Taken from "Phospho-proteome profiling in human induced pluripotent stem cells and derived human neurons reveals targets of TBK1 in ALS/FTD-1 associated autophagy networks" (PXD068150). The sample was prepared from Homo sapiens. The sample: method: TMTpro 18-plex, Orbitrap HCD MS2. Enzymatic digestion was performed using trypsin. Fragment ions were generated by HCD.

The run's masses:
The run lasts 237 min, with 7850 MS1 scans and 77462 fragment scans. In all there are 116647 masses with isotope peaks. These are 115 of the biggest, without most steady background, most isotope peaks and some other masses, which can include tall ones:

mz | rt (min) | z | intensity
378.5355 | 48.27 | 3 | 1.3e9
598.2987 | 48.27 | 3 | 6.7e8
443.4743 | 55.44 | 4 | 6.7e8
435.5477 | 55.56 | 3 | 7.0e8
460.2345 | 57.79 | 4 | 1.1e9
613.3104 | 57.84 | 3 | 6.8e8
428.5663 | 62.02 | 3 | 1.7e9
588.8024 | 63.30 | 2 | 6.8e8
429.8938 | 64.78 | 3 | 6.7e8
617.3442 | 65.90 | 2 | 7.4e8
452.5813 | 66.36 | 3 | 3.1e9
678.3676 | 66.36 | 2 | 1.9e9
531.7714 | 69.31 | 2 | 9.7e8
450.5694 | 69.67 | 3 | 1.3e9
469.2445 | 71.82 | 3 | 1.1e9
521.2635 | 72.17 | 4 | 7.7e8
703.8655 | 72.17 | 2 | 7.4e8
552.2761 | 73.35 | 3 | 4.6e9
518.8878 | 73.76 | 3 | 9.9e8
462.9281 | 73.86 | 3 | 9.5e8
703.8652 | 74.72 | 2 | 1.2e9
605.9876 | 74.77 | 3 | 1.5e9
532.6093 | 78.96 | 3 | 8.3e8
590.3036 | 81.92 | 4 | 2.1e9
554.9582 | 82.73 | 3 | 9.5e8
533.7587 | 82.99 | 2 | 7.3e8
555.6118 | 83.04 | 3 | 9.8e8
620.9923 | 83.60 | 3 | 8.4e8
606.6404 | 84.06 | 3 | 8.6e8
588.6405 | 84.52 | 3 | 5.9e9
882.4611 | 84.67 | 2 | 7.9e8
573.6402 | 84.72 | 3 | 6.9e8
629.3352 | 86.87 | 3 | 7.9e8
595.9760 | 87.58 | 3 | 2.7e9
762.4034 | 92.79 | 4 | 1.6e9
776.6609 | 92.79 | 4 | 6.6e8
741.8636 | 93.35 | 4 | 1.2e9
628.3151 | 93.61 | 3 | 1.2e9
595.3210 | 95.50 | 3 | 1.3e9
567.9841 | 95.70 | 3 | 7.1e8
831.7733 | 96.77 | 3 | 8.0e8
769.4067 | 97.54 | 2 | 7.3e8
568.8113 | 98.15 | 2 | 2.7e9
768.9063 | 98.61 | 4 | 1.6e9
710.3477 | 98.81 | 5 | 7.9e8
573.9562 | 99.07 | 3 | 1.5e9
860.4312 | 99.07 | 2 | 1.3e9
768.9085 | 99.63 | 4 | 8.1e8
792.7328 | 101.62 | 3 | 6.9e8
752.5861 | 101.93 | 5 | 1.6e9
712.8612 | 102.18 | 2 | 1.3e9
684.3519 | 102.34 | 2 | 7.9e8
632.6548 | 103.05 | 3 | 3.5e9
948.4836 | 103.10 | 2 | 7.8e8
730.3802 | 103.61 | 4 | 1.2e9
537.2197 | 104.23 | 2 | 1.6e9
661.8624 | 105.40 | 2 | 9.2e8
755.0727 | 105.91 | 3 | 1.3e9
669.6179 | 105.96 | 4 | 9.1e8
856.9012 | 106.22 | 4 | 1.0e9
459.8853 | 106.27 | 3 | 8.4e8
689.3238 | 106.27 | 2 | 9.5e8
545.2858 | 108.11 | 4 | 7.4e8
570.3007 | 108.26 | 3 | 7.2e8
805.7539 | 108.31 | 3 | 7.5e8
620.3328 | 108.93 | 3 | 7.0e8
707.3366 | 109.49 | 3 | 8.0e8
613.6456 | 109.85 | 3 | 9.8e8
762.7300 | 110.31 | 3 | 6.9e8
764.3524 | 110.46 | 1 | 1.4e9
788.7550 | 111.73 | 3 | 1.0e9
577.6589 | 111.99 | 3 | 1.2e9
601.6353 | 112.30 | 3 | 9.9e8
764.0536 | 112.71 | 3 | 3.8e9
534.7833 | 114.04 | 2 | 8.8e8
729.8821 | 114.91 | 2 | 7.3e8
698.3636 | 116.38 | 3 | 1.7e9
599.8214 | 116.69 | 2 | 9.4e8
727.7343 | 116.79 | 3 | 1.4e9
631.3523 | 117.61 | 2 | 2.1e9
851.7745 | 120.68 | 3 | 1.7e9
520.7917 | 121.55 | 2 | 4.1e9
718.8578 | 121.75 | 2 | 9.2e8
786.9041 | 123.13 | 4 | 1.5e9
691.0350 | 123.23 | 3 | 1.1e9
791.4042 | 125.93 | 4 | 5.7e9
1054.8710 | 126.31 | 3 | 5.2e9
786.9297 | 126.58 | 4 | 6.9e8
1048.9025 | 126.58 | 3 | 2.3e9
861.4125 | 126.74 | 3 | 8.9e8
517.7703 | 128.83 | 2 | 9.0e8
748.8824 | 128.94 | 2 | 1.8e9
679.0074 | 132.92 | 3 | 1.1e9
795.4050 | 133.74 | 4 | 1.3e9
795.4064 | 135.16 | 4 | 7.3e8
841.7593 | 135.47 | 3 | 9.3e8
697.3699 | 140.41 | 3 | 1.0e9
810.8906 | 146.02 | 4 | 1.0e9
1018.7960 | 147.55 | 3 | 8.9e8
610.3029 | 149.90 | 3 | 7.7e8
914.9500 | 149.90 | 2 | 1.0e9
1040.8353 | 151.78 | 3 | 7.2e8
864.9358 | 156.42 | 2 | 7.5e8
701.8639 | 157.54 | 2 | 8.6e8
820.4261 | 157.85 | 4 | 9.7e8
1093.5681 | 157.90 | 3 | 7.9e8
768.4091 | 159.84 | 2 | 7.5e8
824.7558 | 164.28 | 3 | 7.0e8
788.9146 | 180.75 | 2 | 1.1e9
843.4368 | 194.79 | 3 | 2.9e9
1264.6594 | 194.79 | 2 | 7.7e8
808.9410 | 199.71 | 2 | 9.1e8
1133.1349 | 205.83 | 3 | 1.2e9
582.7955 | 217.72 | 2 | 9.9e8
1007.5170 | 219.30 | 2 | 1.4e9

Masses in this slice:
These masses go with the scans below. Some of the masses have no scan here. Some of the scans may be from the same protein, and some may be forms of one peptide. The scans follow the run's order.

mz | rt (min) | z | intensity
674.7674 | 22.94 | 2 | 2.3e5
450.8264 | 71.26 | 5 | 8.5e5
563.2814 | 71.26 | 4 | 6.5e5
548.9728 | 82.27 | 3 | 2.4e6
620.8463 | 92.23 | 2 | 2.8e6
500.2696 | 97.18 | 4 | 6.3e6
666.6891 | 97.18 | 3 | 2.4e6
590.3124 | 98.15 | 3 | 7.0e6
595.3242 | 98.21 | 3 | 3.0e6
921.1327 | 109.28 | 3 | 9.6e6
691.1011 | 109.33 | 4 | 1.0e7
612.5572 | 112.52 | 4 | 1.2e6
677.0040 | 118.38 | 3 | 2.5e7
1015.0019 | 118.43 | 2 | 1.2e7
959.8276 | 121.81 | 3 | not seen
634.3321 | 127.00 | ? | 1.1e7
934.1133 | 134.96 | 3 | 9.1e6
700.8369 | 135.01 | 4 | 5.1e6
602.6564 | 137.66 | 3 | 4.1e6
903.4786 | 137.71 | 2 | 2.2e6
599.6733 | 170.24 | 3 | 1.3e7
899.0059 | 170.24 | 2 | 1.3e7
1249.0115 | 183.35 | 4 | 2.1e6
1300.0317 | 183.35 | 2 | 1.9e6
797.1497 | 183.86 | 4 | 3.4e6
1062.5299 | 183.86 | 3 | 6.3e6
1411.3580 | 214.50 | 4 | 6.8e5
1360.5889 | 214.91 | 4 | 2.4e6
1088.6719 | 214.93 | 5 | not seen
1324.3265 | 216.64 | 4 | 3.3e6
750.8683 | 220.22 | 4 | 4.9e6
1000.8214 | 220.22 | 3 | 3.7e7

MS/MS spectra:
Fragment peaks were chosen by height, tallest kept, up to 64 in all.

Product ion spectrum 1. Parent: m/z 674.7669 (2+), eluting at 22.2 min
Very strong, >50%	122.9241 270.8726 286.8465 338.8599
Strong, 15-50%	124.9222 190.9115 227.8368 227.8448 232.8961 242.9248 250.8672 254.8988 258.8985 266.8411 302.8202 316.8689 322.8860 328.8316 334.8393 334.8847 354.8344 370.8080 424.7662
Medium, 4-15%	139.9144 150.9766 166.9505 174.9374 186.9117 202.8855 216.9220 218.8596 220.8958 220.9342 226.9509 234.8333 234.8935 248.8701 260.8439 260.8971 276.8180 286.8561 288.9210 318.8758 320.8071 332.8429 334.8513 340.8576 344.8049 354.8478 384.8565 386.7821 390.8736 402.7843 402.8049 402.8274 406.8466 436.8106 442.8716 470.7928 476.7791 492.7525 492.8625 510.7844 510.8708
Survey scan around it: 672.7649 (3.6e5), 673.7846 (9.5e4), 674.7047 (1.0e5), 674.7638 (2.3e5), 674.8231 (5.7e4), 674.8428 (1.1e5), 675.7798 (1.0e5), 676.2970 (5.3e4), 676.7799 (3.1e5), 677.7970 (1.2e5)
ID: no reliable match

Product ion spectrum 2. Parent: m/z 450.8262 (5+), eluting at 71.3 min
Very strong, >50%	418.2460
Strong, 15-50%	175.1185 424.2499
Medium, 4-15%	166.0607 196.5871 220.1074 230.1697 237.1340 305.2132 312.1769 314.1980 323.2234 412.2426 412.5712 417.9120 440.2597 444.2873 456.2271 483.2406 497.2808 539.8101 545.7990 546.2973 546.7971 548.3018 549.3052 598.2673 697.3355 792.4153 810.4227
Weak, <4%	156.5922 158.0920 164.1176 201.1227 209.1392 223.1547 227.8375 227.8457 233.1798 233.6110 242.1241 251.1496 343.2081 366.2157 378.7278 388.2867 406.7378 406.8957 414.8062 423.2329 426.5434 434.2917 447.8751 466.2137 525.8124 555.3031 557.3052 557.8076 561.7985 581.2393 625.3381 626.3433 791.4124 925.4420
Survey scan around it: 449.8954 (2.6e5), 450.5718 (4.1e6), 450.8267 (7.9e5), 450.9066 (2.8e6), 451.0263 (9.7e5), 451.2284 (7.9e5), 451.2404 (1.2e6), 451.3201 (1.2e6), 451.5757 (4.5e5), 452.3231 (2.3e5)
ID: [TMTpro]-VHLENM[Oxidation]GSHDIVDGNHR
Conf.: fairly confident
Protein: Spectrin beta chain, non-erythrocytic 1 (SPTBN1, Q01082) (or a close relative)
Ion assignments: 175.1185 = y1, 312.1769 = y2, 156.5922 = y2++, 483.2406 = y4, 242.1241 = y4++, 598.2673 = y5, 697.3355 = y6, 810.4227 = y7, 925.4420 = y8, 158.0920 = y1-NH3, 466.2137 = y4-NH3, 233.6110 = y4-NH3++, 581.2393 = y5-NH3, 792.4153 = y7-H2O, 305.2132 = intact tag

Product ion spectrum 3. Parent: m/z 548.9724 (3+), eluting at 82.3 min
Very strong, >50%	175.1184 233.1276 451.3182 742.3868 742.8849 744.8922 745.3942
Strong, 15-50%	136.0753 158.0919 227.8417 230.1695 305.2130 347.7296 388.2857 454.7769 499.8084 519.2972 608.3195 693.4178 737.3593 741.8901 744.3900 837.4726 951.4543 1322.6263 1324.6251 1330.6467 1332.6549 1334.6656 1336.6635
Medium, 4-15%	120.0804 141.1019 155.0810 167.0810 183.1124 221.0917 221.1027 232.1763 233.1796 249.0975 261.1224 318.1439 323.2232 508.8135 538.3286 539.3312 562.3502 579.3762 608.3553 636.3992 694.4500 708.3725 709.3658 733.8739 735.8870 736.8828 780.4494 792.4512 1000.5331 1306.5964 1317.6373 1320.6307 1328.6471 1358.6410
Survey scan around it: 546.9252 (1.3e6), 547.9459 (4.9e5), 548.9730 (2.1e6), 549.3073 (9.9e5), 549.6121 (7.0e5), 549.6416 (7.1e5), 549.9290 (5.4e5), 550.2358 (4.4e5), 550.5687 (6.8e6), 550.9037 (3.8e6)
ID: [TMTpro]-STDEVDSK[TMTpro]R
Conf.: confident
Protein: Spectrin beta chain, non-erythrocytic 1 (SPTBN1, Q01082)
Ion assignments: 175.1184 = y1, 694.4500 = y3, 347.7296 = y3++, 454.7769 = y5++, 519.2972 = y6++, 608.3195 = b3, 737.3593 = b4, 951.4543 = b6, 158.0919 = y1-NH3, 792.4512 = y4-NH3, 709.3658 = a4, 305.2130 = intact tag

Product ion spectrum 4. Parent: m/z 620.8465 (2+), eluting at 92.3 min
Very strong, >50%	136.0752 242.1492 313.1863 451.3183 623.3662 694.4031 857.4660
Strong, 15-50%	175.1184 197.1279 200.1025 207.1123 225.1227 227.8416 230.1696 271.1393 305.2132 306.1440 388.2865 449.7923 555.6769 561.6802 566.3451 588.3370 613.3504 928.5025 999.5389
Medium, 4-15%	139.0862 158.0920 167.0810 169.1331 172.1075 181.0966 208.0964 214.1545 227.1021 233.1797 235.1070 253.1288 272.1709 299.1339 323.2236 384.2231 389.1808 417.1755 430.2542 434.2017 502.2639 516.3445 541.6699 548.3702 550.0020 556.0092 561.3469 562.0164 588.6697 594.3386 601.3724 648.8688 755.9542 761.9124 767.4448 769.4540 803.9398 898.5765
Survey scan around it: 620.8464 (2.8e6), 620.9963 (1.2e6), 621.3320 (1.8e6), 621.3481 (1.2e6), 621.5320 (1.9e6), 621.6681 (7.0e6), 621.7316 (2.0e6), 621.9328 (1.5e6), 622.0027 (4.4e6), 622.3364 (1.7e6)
ID: LQAAYAGDK[TMTpro]
Conf.: confident
Protein: Spectrin beta chain, non-erythrocytic 1 (SPTBN1, Q01082)
Ion assignments: 451.3183 = y1, 566.3451 = y2, 623.3662 = y3, 694.4031 = y4, 857.4660 = y5, 928.5025 = y6, 999.5389 = y7, 242.1492 = b2, 313.1863 = b3, 384.2231 = b4, 225.1227 = b2-NH3, 214.1545 = a2, 172.1075 = int QA-CO, 200.1025 = int QA, 207.1123 = int AY-CO, 235.1070 = int AY, 271.1393 = int QAA, 306.1440 = int AAY, 434.2017 = int QAAY, 136.0752 = immonium Y, 305.2132 = intact tag

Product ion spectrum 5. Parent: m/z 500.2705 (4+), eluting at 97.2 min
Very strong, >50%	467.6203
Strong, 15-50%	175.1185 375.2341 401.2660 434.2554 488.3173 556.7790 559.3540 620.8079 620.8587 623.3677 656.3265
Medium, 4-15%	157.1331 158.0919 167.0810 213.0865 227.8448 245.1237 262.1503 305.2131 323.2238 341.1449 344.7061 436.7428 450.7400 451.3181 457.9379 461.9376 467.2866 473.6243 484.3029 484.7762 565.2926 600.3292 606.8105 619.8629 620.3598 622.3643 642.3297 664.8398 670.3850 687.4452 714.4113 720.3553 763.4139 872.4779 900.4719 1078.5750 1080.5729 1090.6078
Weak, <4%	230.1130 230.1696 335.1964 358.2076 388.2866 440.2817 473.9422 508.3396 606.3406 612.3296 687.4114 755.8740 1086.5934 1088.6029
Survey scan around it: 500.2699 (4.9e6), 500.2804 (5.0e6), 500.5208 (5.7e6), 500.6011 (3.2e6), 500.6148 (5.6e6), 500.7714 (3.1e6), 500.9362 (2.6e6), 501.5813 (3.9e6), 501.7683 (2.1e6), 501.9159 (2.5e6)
ID: [TMTpro]-LESEHPDQAQAILSR
Conf.: confident
Protein: Spectrin beta chain, non-erythrocytic 1 (SPTBN1, Q01082)
Ion assignments: 175.1185 = y1, 262.1503 = y2, 375.2341 = y3, 488.3173 = y4, 559.3540 = y5, 687.4114 = y6, 763.4139 = b4, 900.4719 = b5, 450.7400 = b5++, 556.7790 = b7++, 620.8079 = b8++, 656.3265 = b9++, 720.3553 = b10++, 755.8740 = b11++, 158.0919 = y1-NH3, 245.1237 = y2-NH3, 358.2076 = y3-NH3, 670.3850 = y6-NH3, 1080.5729 = y10-H2O, 872.4779 = a5, 341.1449 = int PDQ, 305.2131 = intact tag

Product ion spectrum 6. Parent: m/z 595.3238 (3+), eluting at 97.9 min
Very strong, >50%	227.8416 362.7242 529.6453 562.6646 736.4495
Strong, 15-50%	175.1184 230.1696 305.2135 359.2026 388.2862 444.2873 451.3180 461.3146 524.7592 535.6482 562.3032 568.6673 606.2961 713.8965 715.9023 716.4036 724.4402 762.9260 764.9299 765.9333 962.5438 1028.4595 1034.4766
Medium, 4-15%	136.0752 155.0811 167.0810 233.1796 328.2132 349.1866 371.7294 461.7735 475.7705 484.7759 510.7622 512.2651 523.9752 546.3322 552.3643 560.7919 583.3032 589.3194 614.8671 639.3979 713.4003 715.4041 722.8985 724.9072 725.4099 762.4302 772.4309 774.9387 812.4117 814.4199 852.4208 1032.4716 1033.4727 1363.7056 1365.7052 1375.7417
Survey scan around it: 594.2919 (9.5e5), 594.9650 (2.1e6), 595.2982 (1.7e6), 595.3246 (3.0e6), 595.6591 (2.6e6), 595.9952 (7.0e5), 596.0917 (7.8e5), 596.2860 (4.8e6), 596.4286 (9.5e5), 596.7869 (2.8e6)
ID: [TMTpro]-RPPS[Phospho]PEPSTK[TMTpro]
Conf.: confident
Protein: Spectrin beta chain, non-erythrocytic 1 (SPTBN1, Q01082)
Ion assignments: 451.3180 = y1, 552.3643 = y2, 639.3979 = y3, 736.4495 = y4, 962.5438 = y6, 461.3146 = b1, 328.2132 = b3++, 524.7592 = b6++, 724.4402 = b4-H3PO4, 362.7242 = b4-H3PO4++, 475.7705 = b6-H3PO4++, 562.6646 = p-H3PO4+++, 589.3194 = p-H2O+++, 305.2135 = intact tag

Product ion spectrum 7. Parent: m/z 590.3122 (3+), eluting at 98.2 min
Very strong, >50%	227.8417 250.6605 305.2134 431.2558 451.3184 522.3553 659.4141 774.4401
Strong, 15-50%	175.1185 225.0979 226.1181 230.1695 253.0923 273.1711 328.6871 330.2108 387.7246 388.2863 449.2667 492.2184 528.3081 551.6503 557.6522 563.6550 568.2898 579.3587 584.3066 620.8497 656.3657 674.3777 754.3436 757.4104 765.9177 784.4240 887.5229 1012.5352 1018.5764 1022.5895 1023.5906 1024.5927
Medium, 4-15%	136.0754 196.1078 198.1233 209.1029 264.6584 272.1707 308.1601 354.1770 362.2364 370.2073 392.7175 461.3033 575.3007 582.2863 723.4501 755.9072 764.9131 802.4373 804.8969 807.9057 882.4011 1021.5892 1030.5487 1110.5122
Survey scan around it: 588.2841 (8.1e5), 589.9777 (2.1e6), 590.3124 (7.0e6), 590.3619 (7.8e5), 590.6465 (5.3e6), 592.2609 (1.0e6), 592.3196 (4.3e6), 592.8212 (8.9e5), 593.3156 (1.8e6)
ID: [TMTpro]-GS[Phospho]PQQIDHAK[TMTpro]
Conf.: confident
Protein: Far upstream element-binding protein 2 (KHSRP, Q92945)
Ion assignments: 451.3184 = y1, 522.3553 = y2, 659.4141 = y3, 330.2108 = y3++, 774.4401 = y4, 387.7246 = y4++, 887.5229 = y5, 620.8497 = y8++, 362.2364 = b1, 754.3436 = b4, 882.4011 = b5, 1110.5122 = b7, 757.4104 = y4-NH3, 431.2558 = b2-H3PO4, 528.3081 = b3-H3PO4, 656.3657 = b4-H3PO4, 784.4240 = b5-H3PO4, 1012.5352 = b7-H3PO4, 575.3007 = b8-H3PO4++, 557.6522 = p-H3PO4+++, 584.3066 = p-H2O+++, 198.1233 = int PQ-CO, 209.1029 = int HA, 225.0979 = int DH-CO, 226.1181 = int PQ, 253.0923 = int DH, 354.1770 = int PQQ, 370.2073 = int QQI, 582.2863 = int PQQID, 305.2134 = intact tag

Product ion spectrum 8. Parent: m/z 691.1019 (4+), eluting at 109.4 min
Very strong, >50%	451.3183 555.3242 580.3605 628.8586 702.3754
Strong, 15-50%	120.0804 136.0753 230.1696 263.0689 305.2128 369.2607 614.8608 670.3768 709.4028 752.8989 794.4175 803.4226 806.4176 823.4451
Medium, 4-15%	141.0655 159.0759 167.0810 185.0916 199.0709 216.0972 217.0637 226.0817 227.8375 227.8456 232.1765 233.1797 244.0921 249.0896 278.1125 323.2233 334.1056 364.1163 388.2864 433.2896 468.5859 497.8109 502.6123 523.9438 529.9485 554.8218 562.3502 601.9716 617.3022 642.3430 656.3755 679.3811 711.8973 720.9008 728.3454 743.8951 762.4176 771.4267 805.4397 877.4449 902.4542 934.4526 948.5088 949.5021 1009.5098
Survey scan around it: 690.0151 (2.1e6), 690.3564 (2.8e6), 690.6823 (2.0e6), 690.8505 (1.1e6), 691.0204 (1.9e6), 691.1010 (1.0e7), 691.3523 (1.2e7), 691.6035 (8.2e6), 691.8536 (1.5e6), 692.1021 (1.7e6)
ID: [TMTpro]-K[TMTpro]QEDFM[Oxidation]TTM[Oxidation]DANEEK[TMTpro]
Conf.: confident
Protein: Spectrin beta chain, non-erythrocytic 1 (SPTBN1, Q01082)
Ion assignments: 451.3183 = y1, 580.3605 = y2, 709.4028 = y3, 823.4451 = y4, 1009.5098 = y6, 369.2607 = b1++, 433.2896 = b2++, 497.8109 = b3++, 555.3242 = b4++, 628.8586 = b5++, 702.3754 = b6++, 752.8989 = b7++, 803.4226 = b8++, 934.4526 = b10++, 562.3502 = y2-H2O, 805.4397 = y4-H2O, 806.4176 = y4-NH3, 743.8951 = b7-H2O++, 794.4175 = b8-H2O++, 216.0972 = int NE-CO, 226.0817 = int NE-H2O, 244.0921 = int NE, 249.0896 = int M[Oxidation]T, 263.0689 = int M[Oxidation]D, 334.1056 = int M[Oxidation]DA, 364.1163 = int TM[Oxidation]D, 120.0804 = immonium F, 305.2128 = intact tag

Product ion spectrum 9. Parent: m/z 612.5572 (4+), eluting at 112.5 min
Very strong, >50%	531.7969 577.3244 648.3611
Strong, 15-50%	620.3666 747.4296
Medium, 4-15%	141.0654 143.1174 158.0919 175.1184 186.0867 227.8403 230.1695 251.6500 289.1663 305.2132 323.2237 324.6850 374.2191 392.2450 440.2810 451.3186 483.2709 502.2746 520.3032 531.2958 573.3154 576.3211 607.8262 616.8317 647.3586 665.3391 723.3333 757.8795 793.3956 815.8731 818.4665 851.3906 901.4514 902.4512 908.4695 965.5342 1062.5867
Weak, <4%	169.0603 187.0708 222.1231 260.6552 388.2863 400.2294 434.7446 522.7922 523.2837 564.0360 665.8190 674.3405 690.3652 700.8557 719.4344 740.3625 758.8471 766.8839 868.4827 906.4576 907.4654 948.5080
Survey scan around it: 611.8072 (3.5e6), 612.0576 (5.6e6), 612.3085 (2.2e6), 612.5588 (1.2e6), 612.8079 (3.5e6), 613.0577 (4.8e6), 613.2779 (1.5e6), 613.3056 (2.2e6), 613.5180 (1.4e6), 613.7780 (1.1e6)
ID: [TMTpro]-SQNIVTDSSSLS[Phospho]AEAIRQ[Deamidated]R
Conf.: tentative
Protein: Spectrin beta chain, non-erythrocytic 1 (SPTBN1, Q01082), if the peptide is right
Ion assignments: 175.1184 = y1, 392.2450 = b1, 520.3032 = b2, 747.4296 = b4, 158.0919 = y1-NH3, 222.1231 = y3-NH3++, 719.4344 = a4, 305.2132 = intact tag

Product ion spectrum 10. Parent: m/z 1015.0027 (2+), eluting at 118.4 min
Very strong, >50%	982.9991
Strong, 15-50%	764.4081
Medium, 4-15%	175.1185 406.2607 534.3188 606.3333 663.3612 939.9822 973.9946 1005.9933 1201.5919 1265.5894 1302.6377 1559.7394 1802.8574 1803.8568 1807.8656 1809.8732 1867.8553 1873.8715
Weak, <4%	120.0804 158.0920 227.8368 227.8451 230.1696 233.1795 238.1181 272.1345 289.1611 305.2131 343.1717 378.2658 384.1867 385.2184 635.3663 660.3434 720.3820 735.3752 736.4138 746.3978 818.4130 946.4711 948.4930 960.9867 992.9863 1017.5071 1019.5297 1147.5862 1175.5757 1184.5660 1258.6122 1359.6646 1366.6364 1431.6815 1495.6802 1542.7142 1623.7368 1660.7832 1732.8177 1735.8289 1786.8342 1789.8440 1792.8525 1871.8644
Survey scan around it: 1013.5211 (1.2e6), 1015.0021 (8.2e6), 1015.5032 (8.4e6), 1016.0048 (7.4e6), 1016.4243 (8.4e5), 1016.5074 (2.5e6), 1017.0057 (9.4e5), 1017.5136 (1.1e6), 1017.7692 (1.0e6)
ID: [TMTpro]-TQETPSAQM[Oxidation]EGFLNR
Conf.: confident
Protein: Spectrin beta chain, non-erythrocytic 1 (SPTBN1, Q01082)
Ion assignments: 175.1185 = y1, 289.1611 = y2, 606.3333 = y5, 735.3752 = y6, 1265.5894 = y11, 1366.6364 = y12, 1495.6802 = y13, 1623.7368 = y14, 406.2607 = b1, 534.3188 = b2, 663.3612 = b3, 764.4081 = b4, 948.4930 = b6, 1019.5297 = b7, 1147.5862 = b8, 158.0920 = y1-NH3, 272.1345 = y2-NH3, 385.2184 = y3-NH3, 818.4130 = y7-CH4SO, 946.4711 = y8-CH4SO, 1017.5071 = y9-CH4SO, 1201.5919 = y11-CH4SO, 1302.6377 = y12-CH4SO, 1431.6815 = y13-CH4SO, 1559.7394 = y14-CH4SO, 746.3978 = b4-H2O, 1359.6646 = b10-CH4SO, 378.2658 = a1, 635.3663 = a3, 736.4138 = a4, 982.9991 = p-CH4SO++, 1005.9933 = p-H2O++, 384.1867 = int PSAQ, 120.0804 = immonium F, 305.2131 = intact tag

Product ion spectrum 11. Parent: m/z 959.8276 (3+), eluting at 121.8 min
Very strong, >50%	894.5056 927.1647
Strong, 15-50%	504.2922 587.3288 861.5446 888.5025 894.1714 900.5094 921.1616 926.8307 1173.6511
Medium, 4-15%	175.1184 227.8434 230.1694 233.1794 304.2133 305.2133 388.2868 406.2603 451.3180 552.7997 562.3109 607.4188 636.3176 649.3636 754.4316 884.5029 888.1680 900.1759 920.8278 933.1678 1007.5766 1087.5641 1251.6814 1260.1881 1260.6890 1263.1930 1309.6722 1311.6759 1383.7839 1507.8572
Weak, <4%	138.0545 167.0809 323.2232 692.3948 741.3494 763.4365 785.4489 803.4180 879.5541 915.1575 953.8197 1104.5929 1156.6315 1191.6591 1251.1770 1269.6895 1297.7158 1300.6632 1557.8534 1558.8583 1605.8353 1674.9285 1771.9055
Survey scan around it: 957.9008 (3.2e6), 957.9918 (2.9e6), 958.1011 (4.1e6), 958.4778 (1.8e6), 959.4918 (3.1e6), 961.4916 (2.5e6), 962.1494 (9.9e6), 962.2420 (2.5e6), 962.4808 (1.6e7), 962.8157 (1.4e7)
ID: [TMTpro]-TSS[Phospho]K[TMTpro]ESSPIPS[Phospho]PTSDRK[TMTpro] as its M+1 isotope
Conf.: tentative
Next best: [TMTpro]-TS[Phospho]SK[TMTpro]ESSPIPS[Phospho]PTSDRK[TMTpro] as its M+1 isotope, tentative; [TMTpro]-TSSK[TMTpro]ESS[Phospho]PIPS[Phospho]PTSDRK[TMTpro] as its M+1 isotope, doubtful
Protein: Spectrin beta chain, non-erythrocytic 1 (SPTBN1, Q01082)
Ion assignments (first sequence): 451.3180 = y1, 607.4188 = y2, 304.2133 = y2++, 1007.5766 = y6, 504.2922 = y6++, 636.3176 = y8++, 406.2603 = b1, 1605.8353 = b9, 803.4180 = b9++, 1173.6511 = y8-H3PO4, 587.3288 = y8-H3PO4++, 1383.7839 = y10-H3PO4, 692.3948 = y10-H3PO4++, 1557.8534 = y12-H3PO4, 562.3109 = b3-H3PO4, 1297.7158 = b7-H3PO4, 649.3636 = b7-H3PO4++, 1507.8572 = b9-H3PO4, 754.4316 = b9-H3PO4++, 1771.9055 = b11-H3PO4, 926.8307 = p-H3PO4+++, 953.8197 = p-NH3+++, 305.2133 = intact tag, 927.1647 = p-H3PO4+++ M+1, 1558.8583 = y12-H3PO4 M+1

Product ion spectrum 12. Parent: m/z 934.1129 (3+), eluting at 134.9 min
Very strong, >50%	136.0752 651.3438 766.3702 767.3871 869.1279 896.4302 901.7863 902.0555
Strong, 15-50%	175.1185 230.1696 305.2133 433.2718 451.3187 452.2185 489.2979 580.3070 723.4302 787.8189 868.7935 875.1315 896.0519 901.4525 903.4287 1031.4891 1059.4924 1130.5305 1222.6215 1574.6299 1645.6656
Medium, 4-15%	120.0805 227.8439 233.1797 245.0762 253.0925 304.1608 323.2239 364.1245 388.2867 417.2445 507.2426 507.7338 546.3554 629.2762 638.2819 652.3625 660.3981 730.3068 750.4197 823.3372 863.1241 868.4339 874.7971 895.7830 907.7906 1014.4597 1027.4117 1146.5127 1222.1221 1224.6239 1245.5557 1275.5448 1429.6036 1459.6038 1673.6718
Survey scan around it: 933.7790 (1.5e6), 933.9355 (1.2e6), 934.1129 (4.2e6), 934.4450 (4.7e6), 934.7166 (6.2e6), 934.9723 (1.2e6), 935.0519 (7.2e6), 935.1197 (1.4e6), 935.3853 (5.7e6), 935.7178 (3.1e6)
ID: [TMTpro]-QINYK[TMTpro]EDS[Phospho]ES[Phospho]DGSQK[TMTpro]
Conf.: tentative
Next best: [TMTpro]-QINY[Phospho]K[TMTpro]EDSES[Phospho]DGSQK[TMTpro], doubtful; [TMTpro]-QINY[Phospho]K[TMTpro]EDS[Phospho]ESDGSQK[TMTpro], doubtful
Protein: Remodeling and spacing factor 1 (RSF1, Q96T23)
Ion assignments (first sequence): 451.3187 = y1, 723.4302 = y4, 433.2718 = b1, 546.3554 = b2, 660.3981 = b3, 750.4197 = b7++, 901.4525 = p-H3PO4+++, 136.0752 = immonium Y, 305.2133 = intact tag, 901.7863 = p-H3PO4+++ M+1

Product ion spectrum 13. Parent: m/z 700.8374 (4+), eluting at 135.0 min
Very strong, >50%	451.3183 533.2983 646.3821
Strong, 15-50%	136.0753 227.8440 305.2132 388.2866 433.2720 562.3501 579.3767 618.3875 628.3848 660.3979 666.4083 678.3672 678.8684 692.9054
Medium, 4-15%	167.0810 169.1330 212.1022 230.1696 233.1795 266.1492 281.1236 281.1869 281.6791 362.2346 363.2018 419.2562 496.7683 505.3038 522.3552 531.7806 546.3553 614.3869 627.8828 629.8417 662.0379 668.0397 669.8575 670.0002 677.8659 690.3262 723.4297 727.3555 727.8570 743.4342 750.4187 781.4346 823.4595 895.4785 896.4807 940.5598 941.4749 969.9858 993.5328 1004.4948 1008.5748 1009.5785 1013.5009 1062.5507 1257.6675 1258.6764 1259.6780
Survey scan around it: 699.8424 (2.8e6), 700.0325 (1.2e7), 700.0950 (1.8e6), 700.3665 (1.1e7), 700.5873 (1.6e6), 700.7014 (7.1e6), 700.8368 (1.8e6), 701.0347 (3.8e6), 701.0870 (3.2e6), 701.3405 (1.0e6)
ID: [TMTpro]-QINYK[TMTpro]EDS[Phospho]ES[Phospho]DGSQK[TMTpro]
Conf.: confident
Protein: Remodeling and spacing factor 1 (RSF1, Q96T23)
Ion assignments: 451.3183 = y1, 579.3767 = y2, 666.4083 = y3, 723.4297 = y4, 433.2720 = b1, 546.3553 = b2, 660.3979 = b3, 823.4595 = b4, 628.3848 = b5++, 692.9054 = b6++, 750.4187 = b7++, 562.3501 = y2-NH3, 281.6791 = y2-NH3++, 136.0753 = immonium Y, 305.2132 = intact tag

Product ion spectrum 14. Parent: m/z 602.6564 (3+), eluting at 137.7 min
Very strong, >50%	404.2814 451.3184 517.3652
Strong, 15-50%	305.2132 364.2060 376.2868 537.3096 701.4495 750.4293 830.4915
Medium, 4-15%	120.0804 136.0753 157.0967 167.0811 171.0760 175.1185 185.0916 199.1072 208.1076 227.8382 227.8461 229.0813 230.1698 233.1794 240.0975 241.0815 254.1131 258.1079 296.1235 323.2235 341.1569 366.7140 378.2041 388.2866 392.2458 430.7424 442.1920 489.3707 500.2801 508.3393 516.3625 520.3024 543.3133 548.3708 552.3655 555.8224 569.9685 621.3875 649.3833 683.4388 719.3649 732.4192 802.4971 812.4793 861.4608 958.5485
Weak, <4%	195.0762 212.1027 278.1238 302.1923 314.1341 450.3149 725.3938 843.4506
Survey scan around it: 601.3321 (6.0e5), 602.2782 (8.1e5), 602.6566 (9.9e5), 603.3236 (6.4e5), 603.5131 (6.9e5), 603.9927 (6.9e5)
ID: [TMTpro]-VLPSEQES[Phospho]TK[TMTpro]
Conf.: confident
Protein: Remodeling and spacing factor 1 (RSF1, Q96T23)
Ion assignments: 451.3184 = y1, 552.3655 = y2, 719.3649 = y3, 404.2814 = b1, 517.3652 = b2, 701.4495 = b4, 830.4915 = b5, 958.5485 = b6, 621.3875 = y3-H3PO4, 750.4293 = y4-H3PO4, 683.4388 = b4-H2O, 812.4793 = b5-H2O, 376.2868 = a1, 489.3707 = a2, 802.4971 = a5, 157.0967 = int PS-CO, 167.0811 = int PS-H2O, 185.0916 = int PS, 240.0975 = int EQ-H2O, 258.1079 = int EQ, 296.1235 = int PSE-H2O, 314.1341 = int PSE, 442.1920 = int PSEQ, 305.2132 = intact tag

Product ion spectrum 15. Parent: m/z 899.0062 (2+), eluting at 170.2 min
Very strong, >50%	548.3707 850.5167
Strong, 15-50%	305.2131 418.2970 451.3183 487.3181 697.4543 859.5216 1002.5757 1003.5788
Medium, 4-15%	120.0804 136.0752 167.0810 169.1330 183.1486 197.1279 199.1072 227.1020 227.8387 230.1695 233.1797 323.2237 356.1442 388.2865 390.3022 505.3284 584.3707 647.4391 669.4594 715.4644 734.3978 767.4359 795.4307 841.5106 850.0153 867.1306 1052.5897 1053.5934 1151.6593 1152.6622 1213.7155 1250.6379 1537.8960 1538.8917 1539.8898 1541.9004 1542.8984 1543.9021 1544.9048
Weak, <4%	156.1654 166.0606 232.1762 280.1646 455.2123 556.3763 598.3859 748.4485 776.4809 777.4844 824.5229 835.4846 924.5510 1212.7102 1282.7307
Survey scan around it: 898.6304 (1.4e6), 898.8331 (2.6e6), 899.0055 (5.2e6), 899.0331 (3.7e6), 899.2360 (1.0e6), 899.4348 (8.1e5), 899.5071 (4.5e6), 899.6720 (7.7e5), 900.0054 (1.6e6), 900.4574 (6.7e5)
ID: [TMTpro]-LS[Phospho]PIPEEVPK[TMTpro]
Conf.: confident
Protein: Remodeling and spacing factor 1 (RSF1, Q96T23)
Ion assignments: 451.3183 = y1, 548.3707 = y2, 647.4391 = y3, 776.4809 = y4, 1002.5757 = y6, 1212.7102 = y8, 418.2970 = b1, 795.4307 = b4, 487.3181 = b2-H3PO4, 584.3707 = b3-H3PO4, 697.4543 = b4-H3PO4, 1052.5897 = b7-H3PO4, 1151.6593 = b8-H3PO4, 390.3022 = a1, 767.4359 = a4, 850.0153 = p-H3PO4++, 356.1442 = int PEE, 455.2123 = int PEEV, 305.2131 = intact tag, 777.4844 = y4 M+1

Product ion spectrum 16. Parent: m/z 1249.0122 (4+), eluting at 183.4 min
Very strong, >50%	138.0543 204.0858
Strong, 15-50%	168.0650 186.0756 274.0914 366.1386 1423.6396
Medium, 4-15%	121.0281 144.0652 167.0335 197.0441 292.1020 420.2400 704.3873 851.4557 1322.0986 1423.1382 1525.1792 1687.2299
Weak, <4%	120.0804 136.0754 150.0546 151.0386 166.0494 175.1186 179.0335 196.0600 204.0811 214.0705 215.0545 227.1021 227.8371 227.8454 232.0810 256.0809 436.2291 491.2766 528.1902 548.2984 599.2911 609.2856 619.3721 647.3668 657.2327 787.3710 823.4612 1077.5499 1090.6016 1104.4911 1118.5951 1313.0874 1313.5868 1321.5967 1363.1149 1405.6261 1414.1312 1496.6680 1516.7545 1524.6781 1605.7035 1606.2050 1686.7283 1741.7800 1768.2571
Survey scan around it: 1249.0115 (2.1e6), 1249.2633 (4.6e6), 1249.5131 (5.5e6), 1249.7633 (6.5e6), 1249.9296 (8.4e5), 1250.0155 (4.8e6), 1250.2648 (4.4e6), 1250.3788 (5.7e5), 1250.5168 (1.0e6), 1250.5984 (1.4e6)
ID: [TMTpro]-DAGVGFPEYQEEDNSTYNFR with an N-glycan of about 2351 Da, composition not settled
Conf.: fairly confident
Protein: Cation-independent mannose-6-phosphate receptor (IGF2R, P11717)
Ion assignments: 175.1186 = y1, 436.2291 = y3, 599.2911 = y4, 787.3710 = y6, 420.2400 = b1, 491.2766 = b2, 548.2984 = b3, 647.3668 = b4, 704.3873 = b5, 851.4557 = b6, 1077.5499 = b8, 1741.7800 = b13, 619.3721 = a4, 823.4612 = a6, 138.0543 = ox HexNAc fragment, 144.0652 = ox HexNAc fragment, 168.0650 = ox HexNAc-2H2O, 186.0756 = ox HexNAc-H2O, 204.0858 = ox HexNAc, 366.1386 = ox HexHexNAc, 528.1902 = ox Hex2HexNAc, 1321.5967 = Y0++, 1423.1382 = Y1++, 1524.6781 = Y2++, 1605.7035 = Y3++, 1686.7283 = Y4++, 227.1021 = int PE, 120.0804 = immonium F, 136.0754 = immonium Y, 1322.0986 = Y0++ M+1, 1423.6396 = Y1++ M+1, 1525.1792 = Y2++ M+1, 1606.2050 = Y3++ M+1, 1687.2299 = Y4++ M+1

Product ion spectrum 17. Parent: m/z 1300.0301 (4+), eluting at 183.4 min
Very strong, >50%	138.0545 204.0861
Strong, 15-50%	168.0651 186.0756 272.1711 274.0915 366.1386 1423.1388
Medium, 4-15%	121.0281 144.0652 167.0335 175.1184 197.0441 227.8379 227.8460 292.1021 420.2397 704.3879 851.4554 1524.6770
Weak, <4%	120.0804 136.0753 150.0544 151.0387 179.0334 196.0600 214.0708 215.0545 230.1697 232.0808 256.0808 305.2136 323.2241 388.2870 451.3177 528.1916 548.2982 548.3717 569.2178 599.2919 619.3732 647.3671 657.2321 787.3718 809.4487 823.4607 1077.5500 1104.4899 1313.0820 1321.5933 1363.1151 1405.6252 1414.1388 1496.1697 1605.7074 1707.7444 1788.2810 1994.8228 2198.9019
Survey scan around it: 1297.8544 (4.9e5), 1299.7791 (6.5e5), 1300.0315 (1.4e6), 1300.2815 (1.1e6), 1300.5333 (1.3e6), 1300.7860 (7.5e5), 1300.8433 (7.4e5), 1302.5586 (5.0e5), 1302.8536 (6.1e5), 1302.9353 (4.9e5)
ID: [TMTpro]-DAGVGFPEYQEEDN[Glycan:HexNAc5Hex5Fuc1NeuAc2]STYNFR as its M+1 isotope
Conf.: fairly confident
Protein: Cation-independent mannose-6-phosphate receptor (IGF2R, P11717)
Ion assignments: 175.1184 = y1, 599.2919 = y4, 787.3718 = y6, 420.2397 = b1, 548.2982 = b3, 647.3671 = b4, 704.3879 = b5, 851.4554 = b6, 1077.5500 = b8, 619.3732 = a4, 823.4607 = a6, 138.0545 = ox HexNAc fragment, 144.0652 = ox HexNAc fragment, 168.0651 = ox HexNAc-2H2O, 186.0756 = ox HexNAc-H2O, 204.0861 = ox HexNAc, 274.0915 = ox NeuAc-H2O, 292.1021 = ox NeuAc, 366.1386 = ox HexHexNAc, 528.1916 = ox Hex2HexNAc, 657.2321 = ox HexHexNAcNeuAc, 1321.5933 = Y0++, 1423.1388 = Y1++, 1496.1697 = Y1+Fuc++, 1524.6770 = Y2++, 1605.7074 = Y3++, 120.0804 = immonium F, 136.0753 = immonium Y, 305.2136 = intact tag

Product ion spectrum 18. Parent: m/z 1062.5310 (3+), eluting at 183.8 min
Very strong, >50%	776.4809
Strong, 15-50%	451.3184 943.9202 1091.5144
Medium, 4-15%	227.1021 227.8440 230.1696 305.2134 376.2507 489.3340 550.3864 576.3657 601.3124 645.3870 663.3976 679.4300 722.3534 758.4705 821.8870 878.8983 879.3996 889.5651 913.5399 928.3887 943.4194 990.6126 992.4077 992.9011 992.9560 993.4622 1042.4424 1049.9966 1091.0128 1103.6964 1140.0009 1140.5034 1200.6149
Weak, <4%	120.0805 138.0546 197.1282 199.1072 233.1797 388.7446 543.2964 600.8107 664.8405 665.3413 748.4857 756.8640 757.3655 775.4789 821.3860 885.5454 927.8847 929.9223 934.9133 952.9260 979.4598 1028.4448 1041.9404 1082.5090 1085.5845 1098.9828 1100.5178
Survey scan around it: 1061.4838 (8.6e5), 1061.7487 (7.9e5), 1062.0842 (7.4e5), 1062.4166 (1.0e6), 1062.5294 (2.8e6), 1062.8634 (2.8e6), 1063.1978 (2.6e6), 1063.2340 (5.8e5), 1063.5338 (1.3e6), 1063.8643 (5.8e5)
ID: [TMTpro]-ALSSLHGDDQDS[Phospho]EDEVLTIPEVK[TMTpro]
Conf.: confident
Protein: Cation-independent mannose-6-phosphate receptor (IGF2R, P11717)
Ion assignments: 451.3184 = y1, 550.3864 = y2, 679.4300 = y3, 388.7446 = y4++, 889.5651 = y5, 990.6126 = y6, 1103.6964 = y7, 376.2507 = b1, 489.3340 = b2, 576.3657 = b3, 663.3976 = b4, 776.4809 = b5, 913.5399 = b6, 1085.5845 = b8, 543.2964 = b8++, 1200.6149 = b9, 600.8107 = b9++, 664.8405 = b10++, 722.3534 = b11++, 927.8847 = b14++, 992.4077 = b15++, 1041.9404 = b16++, 645.3870 = b4-H2O, 758.4705 = b5-H2O, 756.8640 = b12-H3PO4++, 821.3860 = b13-H3PO4++, 878.8983 = b14-H3PO4++, 943.4194 = b15-H3PO4++, 992.9560 = b16-H3PO4++, 1140.0009 = b18-H2O++, 1140.5034 = b18-NH3++, 748.4857 = a5, 885.5454 = a6, 199.1072 = int PE-CO, 227.1021 = int PE, 305.2134 = intact tag, 601.3124 = b9++ M+1, 665.3413 = b10++ M+1, 757.3655 = b12-H3PO4++ M+1, 821.8870 = b13-H3PO4++ M+1, 879.3996 = b14-H3PO4++ M+1, 928.3887 = b14++ M+1, 943.9202 = b15-H3PO4++ M+1, 992.9011 = b15++ M+1

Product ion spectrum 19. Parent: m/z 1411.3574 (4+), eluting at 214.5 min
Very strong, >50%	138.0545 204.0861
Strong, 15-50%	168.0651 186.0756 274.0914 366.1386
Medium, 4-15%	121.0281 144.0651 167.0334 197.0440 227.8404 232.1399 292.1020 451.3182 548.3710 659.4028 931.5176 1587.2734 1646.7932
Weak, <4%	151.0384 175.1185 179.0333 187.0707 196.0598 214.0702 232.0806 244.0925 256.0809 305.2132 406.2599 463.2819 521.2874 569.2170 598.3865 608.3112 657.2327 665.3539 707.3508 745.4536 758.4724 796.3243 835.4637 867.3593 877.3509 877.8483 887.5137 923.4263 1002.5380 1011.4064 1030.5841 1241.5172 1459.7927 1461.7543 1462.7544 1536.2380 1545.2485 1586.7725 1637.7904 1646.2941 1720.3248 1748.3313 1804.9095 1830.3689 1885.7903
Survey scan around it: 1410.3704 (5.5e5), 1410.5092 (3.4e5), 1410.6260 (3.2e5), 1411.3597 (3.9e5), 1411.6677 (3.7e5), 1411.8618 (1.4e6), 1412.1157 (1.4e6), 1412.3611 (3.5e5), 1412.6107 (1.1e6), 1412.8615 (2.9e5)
ID: unidentified

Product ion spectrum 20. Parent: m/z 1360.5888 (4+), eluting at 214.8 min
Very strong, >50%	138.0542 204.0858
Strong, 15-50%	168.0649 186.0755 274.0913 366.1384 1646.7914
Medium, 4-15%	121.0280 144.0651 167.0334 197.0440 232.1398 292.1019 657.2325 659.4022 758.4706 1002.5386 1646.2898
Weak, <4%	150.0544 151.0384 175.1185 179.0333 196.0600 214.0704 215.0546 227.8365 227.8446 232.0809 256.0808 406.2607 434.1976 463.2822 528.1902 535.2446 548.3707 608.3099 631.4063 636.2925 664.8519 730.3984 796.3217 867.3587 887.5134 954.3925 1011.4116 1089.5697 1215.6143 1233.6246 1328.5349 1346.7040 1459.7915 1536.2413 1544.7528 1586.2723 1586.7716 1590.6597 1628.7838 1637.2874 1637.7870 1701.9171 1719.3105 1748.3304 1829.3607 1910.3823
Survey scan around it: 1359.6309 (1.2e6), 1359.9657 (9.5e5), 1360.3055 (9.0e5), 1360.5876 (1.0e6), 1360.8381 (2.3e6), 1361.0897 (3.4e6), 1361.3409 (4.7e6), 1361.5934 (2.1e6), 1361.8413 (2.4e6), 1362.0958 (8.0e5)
ID: [TMTpro]-TGPVVEDSGSLLLEYVN[Glycan:HexNAc4Hex5Fuc1NeuAc2]GSAC[Carbamidomethyl]TTSDGR
Conf.: fairly confident
Protein: Cation-independent mannose-6-phosphate receptor (IGF2R, P11717)
Ion assignments: 175.1185 = y1, 232.1398 = y2, 434.1976 = y4, 535.2446 = y5, 636.2925 = y6, 796.3217 = y7, 867.3587 = y8, 954.3925 = y9, 1011.4116 = y10, 406.2607 = b1, 463.2822 = b2, 659.4022 = b4, 758.4706 = b5, 887.5134 = b6, 1002.5386 = b7, 1089.5697 = b8, 1233.6246 = b10, 1346.7040 = b11, 1459.7915 = b12, 1701.9171 = b14, 1215.6143 = b10-H2O, 631.4063 = a4, 138.0542 = ox HexNAc fragment, 144.0651 = ox HexNAc fragment, 168.0649 = ox HexNAc-2H2O, 186.0755 = ox HexNAc-H2O, 204.0858 = ox HexNAc, 274.0913 = ox NeuAc-H2O, 292.1019 = ox NeuAc, 366.1384 = ox HexHexNAc, 528.1902 = ox Hex2HexNAc, 657.2325 = ox HexHexNAcNeuAc, 1544.7528 = Y0++, 1646.2898 = Y1++, 1719.3105 = Y1+Fuc++, 1646.7914 = Y1++ M+1

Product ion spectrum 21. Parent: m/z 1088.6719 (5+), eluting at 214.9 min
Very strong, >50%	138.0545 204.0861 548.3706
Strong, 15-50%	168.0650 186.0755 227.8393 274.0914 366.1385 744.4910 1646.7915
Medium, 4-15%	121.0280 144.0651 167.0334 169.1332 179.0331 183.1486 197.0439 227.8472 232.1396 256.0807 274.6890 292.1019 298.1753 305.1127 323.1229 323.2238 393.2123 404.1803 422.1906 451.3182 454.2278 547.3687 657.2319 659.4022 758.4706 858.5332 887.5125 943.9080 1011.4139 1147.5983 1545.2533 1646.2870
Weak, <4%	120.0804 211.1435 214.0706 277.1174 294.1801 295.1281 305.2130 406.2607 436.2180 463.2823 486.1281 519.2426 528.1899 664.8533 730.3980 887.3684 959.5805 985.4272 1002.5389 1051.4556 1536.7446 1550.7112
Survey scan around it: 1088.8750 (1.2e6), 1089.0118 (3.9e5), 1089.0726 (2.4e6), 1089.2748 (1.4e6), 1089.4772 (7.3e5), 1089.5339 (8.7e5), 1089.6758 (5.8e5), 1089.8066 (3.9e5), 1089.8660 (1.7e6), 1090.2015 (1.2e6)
ID: unassigned

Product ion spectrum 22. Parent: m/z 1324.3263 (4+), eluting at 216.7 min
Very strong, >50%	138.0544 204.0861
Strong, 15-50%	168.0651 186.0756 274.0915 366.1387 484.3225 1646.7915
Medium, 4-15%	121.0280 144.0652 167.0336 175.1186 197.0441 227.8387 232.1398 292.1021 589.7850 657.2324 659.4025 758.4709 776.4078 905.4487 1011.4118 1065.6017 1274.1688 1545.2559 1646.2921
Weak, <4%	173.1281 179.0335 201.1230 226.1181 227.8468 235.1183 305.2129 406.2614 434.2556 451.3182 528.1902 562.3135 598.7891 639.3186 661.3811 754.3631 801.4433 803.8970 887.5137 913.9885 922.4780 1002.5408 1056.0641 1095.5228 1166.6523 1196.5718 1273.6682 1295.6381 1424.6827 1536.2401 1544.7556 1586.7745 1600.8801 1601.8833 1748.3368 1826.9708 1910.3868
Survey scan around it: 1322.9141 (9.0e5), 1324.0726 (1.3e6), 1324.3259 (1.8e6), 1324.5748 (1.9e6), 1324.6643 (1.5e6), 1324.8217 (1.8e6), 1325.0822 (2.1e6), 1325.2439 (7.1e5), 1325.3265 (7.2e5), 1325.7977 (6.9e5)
ID: [TMTpro]-TGPVVEDSGSLLLEYVN[Glycan:HexNAc4Hex5NeuAc2]GSAC[Carbamidomethyl]TTSDGR as its M+1 isotope
Conf.: fairly confident
Protein: Cation-independent mannose-6-phosphate receptor (IGF2R, P11717)
Ion assignments: 175.1186 = y1, 232.1398 = y2, 1011.4118 = y10, 406.2614 = b1, 659.4025 = b4, 758.4709 = b5, 887.5137 = b6, 1002.5408 = b7, 138.0544 = ox HexNAc fragment, 144.0652 = ox HexNAc fragment, 168.0651 = ox HexNAc-2H2O, 186.0756 = ox HexNAc-H2O, 204.0861 = ox HexNAc, 274.0915 = ox NeuAc-H2O, 292.1021 = ox NeuAc, 366.1387 = ox HexHexNAc, 528.1902 = ox Hex2HexNAc, 657.2324 = ox HexHexNAcNeuAc, 1544.7556 = Y0++, 1646.2921 = Y1++, 173.1281 = int SL-CO, 201.1230 = int SL, 305.2129 = intact tag, 1545.2559 = Y0++ M+1, 1646.7915 = Y1++ M+1

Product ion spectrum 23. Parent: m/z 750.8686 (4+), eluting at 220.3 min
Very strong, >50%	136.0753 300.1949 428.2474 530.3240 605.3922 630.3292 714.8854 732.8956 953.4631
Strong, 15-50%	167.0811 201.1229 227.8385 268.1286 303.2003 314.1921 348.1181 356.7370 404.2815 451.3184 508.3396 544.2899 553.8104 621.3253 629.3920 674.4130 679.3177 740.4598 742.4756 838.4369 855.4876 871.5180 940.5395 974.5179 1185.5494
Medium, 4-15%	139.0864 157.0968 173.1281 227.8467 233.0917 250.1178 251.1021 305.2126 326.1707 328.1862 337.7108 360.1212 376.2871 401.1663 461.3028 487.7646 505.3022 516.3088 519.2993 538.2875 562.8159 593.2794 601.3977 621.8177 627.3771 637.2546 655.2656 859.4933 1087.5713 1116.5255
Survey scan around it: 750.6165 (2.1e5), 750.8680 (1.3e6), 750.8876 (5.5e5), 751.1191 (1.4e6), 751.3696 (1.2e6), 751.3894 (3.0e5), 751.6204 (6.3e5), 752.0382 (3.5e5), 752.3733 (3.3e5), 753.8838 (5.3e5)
ID: [TMTpro]-VGS[Phospho]PLDYSLVDLPSTN[Deamidated]GQS[Phospho]PGK[TMTpro]
Conf.: fairly confident
Protein: Remodeling and spacing factor 1 (RSF1, Q96T23)
Ion assignments: 451.3184 = y1, 508.3396 = y2, 605.3922 = y3, 303.2003 = y3++, 679.3177 = y10++, 404.2815 = b1, 461.3028 = b2, 838.4369 = b5, 953.4631 = b6, 1116.5255 = b7, 674.4130 = y4-H3PO4, 337.7108 = y4-H3PO4++, 859.4933 = y6-H3PO4, 974.5179 = y7-H3PO4, 487.7646 = y7-H3PO4++, 538.2875 = y8-H3PO4++, 630.3292 = y10-H3PO4++, 530.3240 = b3-H3PO4, 627.3771 = b4-H3PO4, 740.4598 = b5-H3PO4, 855.4876 = b6-H3PO4, 1185.5494 = b8-H2O, 376.2871 = a1, 173.1281 = int SL-CO, 201.1229 = int SL, 233.0917 = int YS-H2O, 251.1021 = int YS, 326.1707 = int PLD, 328.1862 = int LVD, 401.1663 = int PSTN[Deamidated], 136.0753 = immonium Y, 305.2126 = intact tag

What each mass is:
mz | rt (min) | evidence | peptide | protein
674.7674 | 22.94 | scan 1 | not assigned | -
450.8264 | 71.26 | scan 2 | [TMTpro]-VHLENM[Oxidation]GSHDIVDGNHR | SPTBN1 (or a close relative)
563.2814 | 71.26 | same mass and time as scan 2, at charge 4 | [TMTpro]-VHLENM[Oxidation]GSHDIVDGNHR | SPTBN1 (or a close relative)
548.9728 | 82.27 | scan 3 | [TMTpro]-STDEVDSK[TMTpro]R | SPTBN1
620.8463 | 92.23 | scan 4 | LQAAYAGDK[TMTpro] | SPTBN1
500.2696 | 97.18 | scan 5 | [TMTpro]-LESEHPDQAQAILSR | SPTBN1
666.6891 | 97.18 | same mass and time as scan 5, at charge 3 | [TMTpro]-LESEHPDQAQAILSR | SPTBN1
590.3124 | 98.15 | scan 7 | [TMTpro]-GS[Phospho]PQQIDHAK[TMTpro] | KHSRP
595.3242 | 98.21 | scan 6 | [TMTpro]-RPPS[Phospho]PEPSTK[TMTpro] | SPTBN1
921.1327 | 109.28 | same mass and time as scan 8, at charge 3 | [TMTpro]-K[TMTpro]QEDFM[Oxidation]TTM[Oxidation]DANEEK[TMTpro] | SPTBN1
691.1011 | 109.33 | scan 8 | [TMTpro]-K[TMTpro]QEDFM[Oxidation]TTM[Oxidation]DANEEK[TMTpro] | SPTBN1
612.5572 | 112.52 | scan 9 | [TMTpro]-SQNIVTDSSSLS[Phospho]AEAIRQ[Deamidated]R (only a guess) | SPTBN1, if the peptide is right
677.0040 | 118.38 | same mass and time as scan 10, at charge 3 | [TMTpro]-TQETPSAQM[Oxidation]EGFLNR | SPTBN1
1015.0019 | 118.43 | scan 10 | [TMTpro]-TQETPSAQM[Oxidation]EGFLNR | SPTBN1
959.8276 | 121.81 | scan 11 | [TMTpro]-TSS[Phospho]K[TMTpro]ESSPIPS[Phospho]PTSDRK[TMTpro] as its M+1 isotope (site uncertain) | SPTBN1
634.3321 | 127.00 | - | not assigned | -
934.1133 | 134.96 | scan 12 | [TMTpro]-QINYK[TMTpro]EDS[Phospho]ES[Phospho]DGSQK[TMTpro] (site uncertain) | RSF1
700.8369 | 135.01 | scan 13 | [TMTpro]-QINYK[TMTpro]EDS[Phospho]ES[Phospho]DGSQK[TMTpro] | RSF1
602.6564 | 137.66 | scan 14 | [TMTpro]-VLPSEQES[Phospho]TK[TMTpro] | RSF1
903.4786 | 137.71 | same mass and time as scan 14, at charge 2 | [TMTpro]-VLPSEQES[Phospho]TK[TMTpro] | RSF1
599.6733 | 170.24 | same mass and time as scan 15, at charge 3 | [TMTpro]-LS[Phospho]PIPEEVPK[TMTpro] | RSF1
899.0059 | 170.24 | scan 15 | [TMTpro]-LS[Phospho]PIPEEVPK[TMTpro] | RSF1
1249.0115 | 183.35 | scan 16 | [TMTpro]-DAGVGFPEYQEEDNSTYNFR plus an N-glycan near 2351 Da; its composition is open | IGF2R
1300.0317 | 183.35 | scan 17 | [TMTpro]-DAGVGFPEYQEEDN[Glycan:HexNAc5Hex5Fuc1NeuAc2]STYNFR as its M+1 isotope | IGF2R
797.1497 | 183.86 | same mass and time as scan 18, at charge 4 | [TMTpro]-ALSSLHGDDQDS[Phospho]EDEVLTIPEVK[TMTpro] | IGF2R
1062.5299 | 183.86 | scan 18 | [TMTpro]-ALSSLHGDDQDS[Phospho]EDEVLTIPEVK[TMTpro] | IGF2R
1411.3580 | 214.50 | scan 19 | not assigned | -
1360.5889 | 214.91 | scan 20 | [TMTpro]-TGPVVEDSGSLLLEYVN[Glycan:HexNAc4Hex5Fuc1NeuAc2]GSAC[Carbamidomethyl]TTSDGR | IGF2R
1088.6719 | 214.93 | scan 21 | not assigned | -
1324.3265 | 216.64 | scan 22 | [TMTpro]-TGPVVEDSGSLLLEYVN[Glycan:HexNAc4Hex5NeuAc2]GSAC[Carbamidomethyl]TTSDGR as its M+1 isotope | IGF2R
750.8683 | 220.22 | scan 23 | [TMTpro]-VGS[Phospho]PLDYSLVDLPSTN[Deamidated]GQS[Phospho]PGK[TMTpro] | RSF1
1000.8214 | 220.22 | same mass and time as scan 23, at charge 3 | [TMTpro]-VGS[Phospho]PLDYSLVDLPSTN[Deamidated]GQS[Phospho]PGK[TMTpro] | RSF1

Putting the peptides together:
- Scans 2, 3, 4, 5, 6, 8, 10 and 11: 8 peptides of Spectrin beta chain, non-erythrocytic 1 (SPTBN1, Q01082). These scans cover residues 128-144, 1022-1036, 1210-1224, 1452-1460, 1870-1878, 2099-2108, 2159-2175 and 2192-2206 of its 2364 residues. 1 of the peptides could also come from a close relative. Scan 9 may belong here too.
- Scans 12, 13, 14, 15 and 23: 4 peptides of Remodeling and spacing factor 1 (RSF1, Q96T23). These scans cover residues 603-612, 1214-1228, 1329-1338 and 1357-1378 of its 1441 residues.
- Scans 16, 17, 18, 20 and 22: 3 peptides of Cation-independent mannose-6-phosphate receptor (IGF2R, P11717). These scans cover residues 734-753, 855-881 and 2398-2420 of its 2491 residues.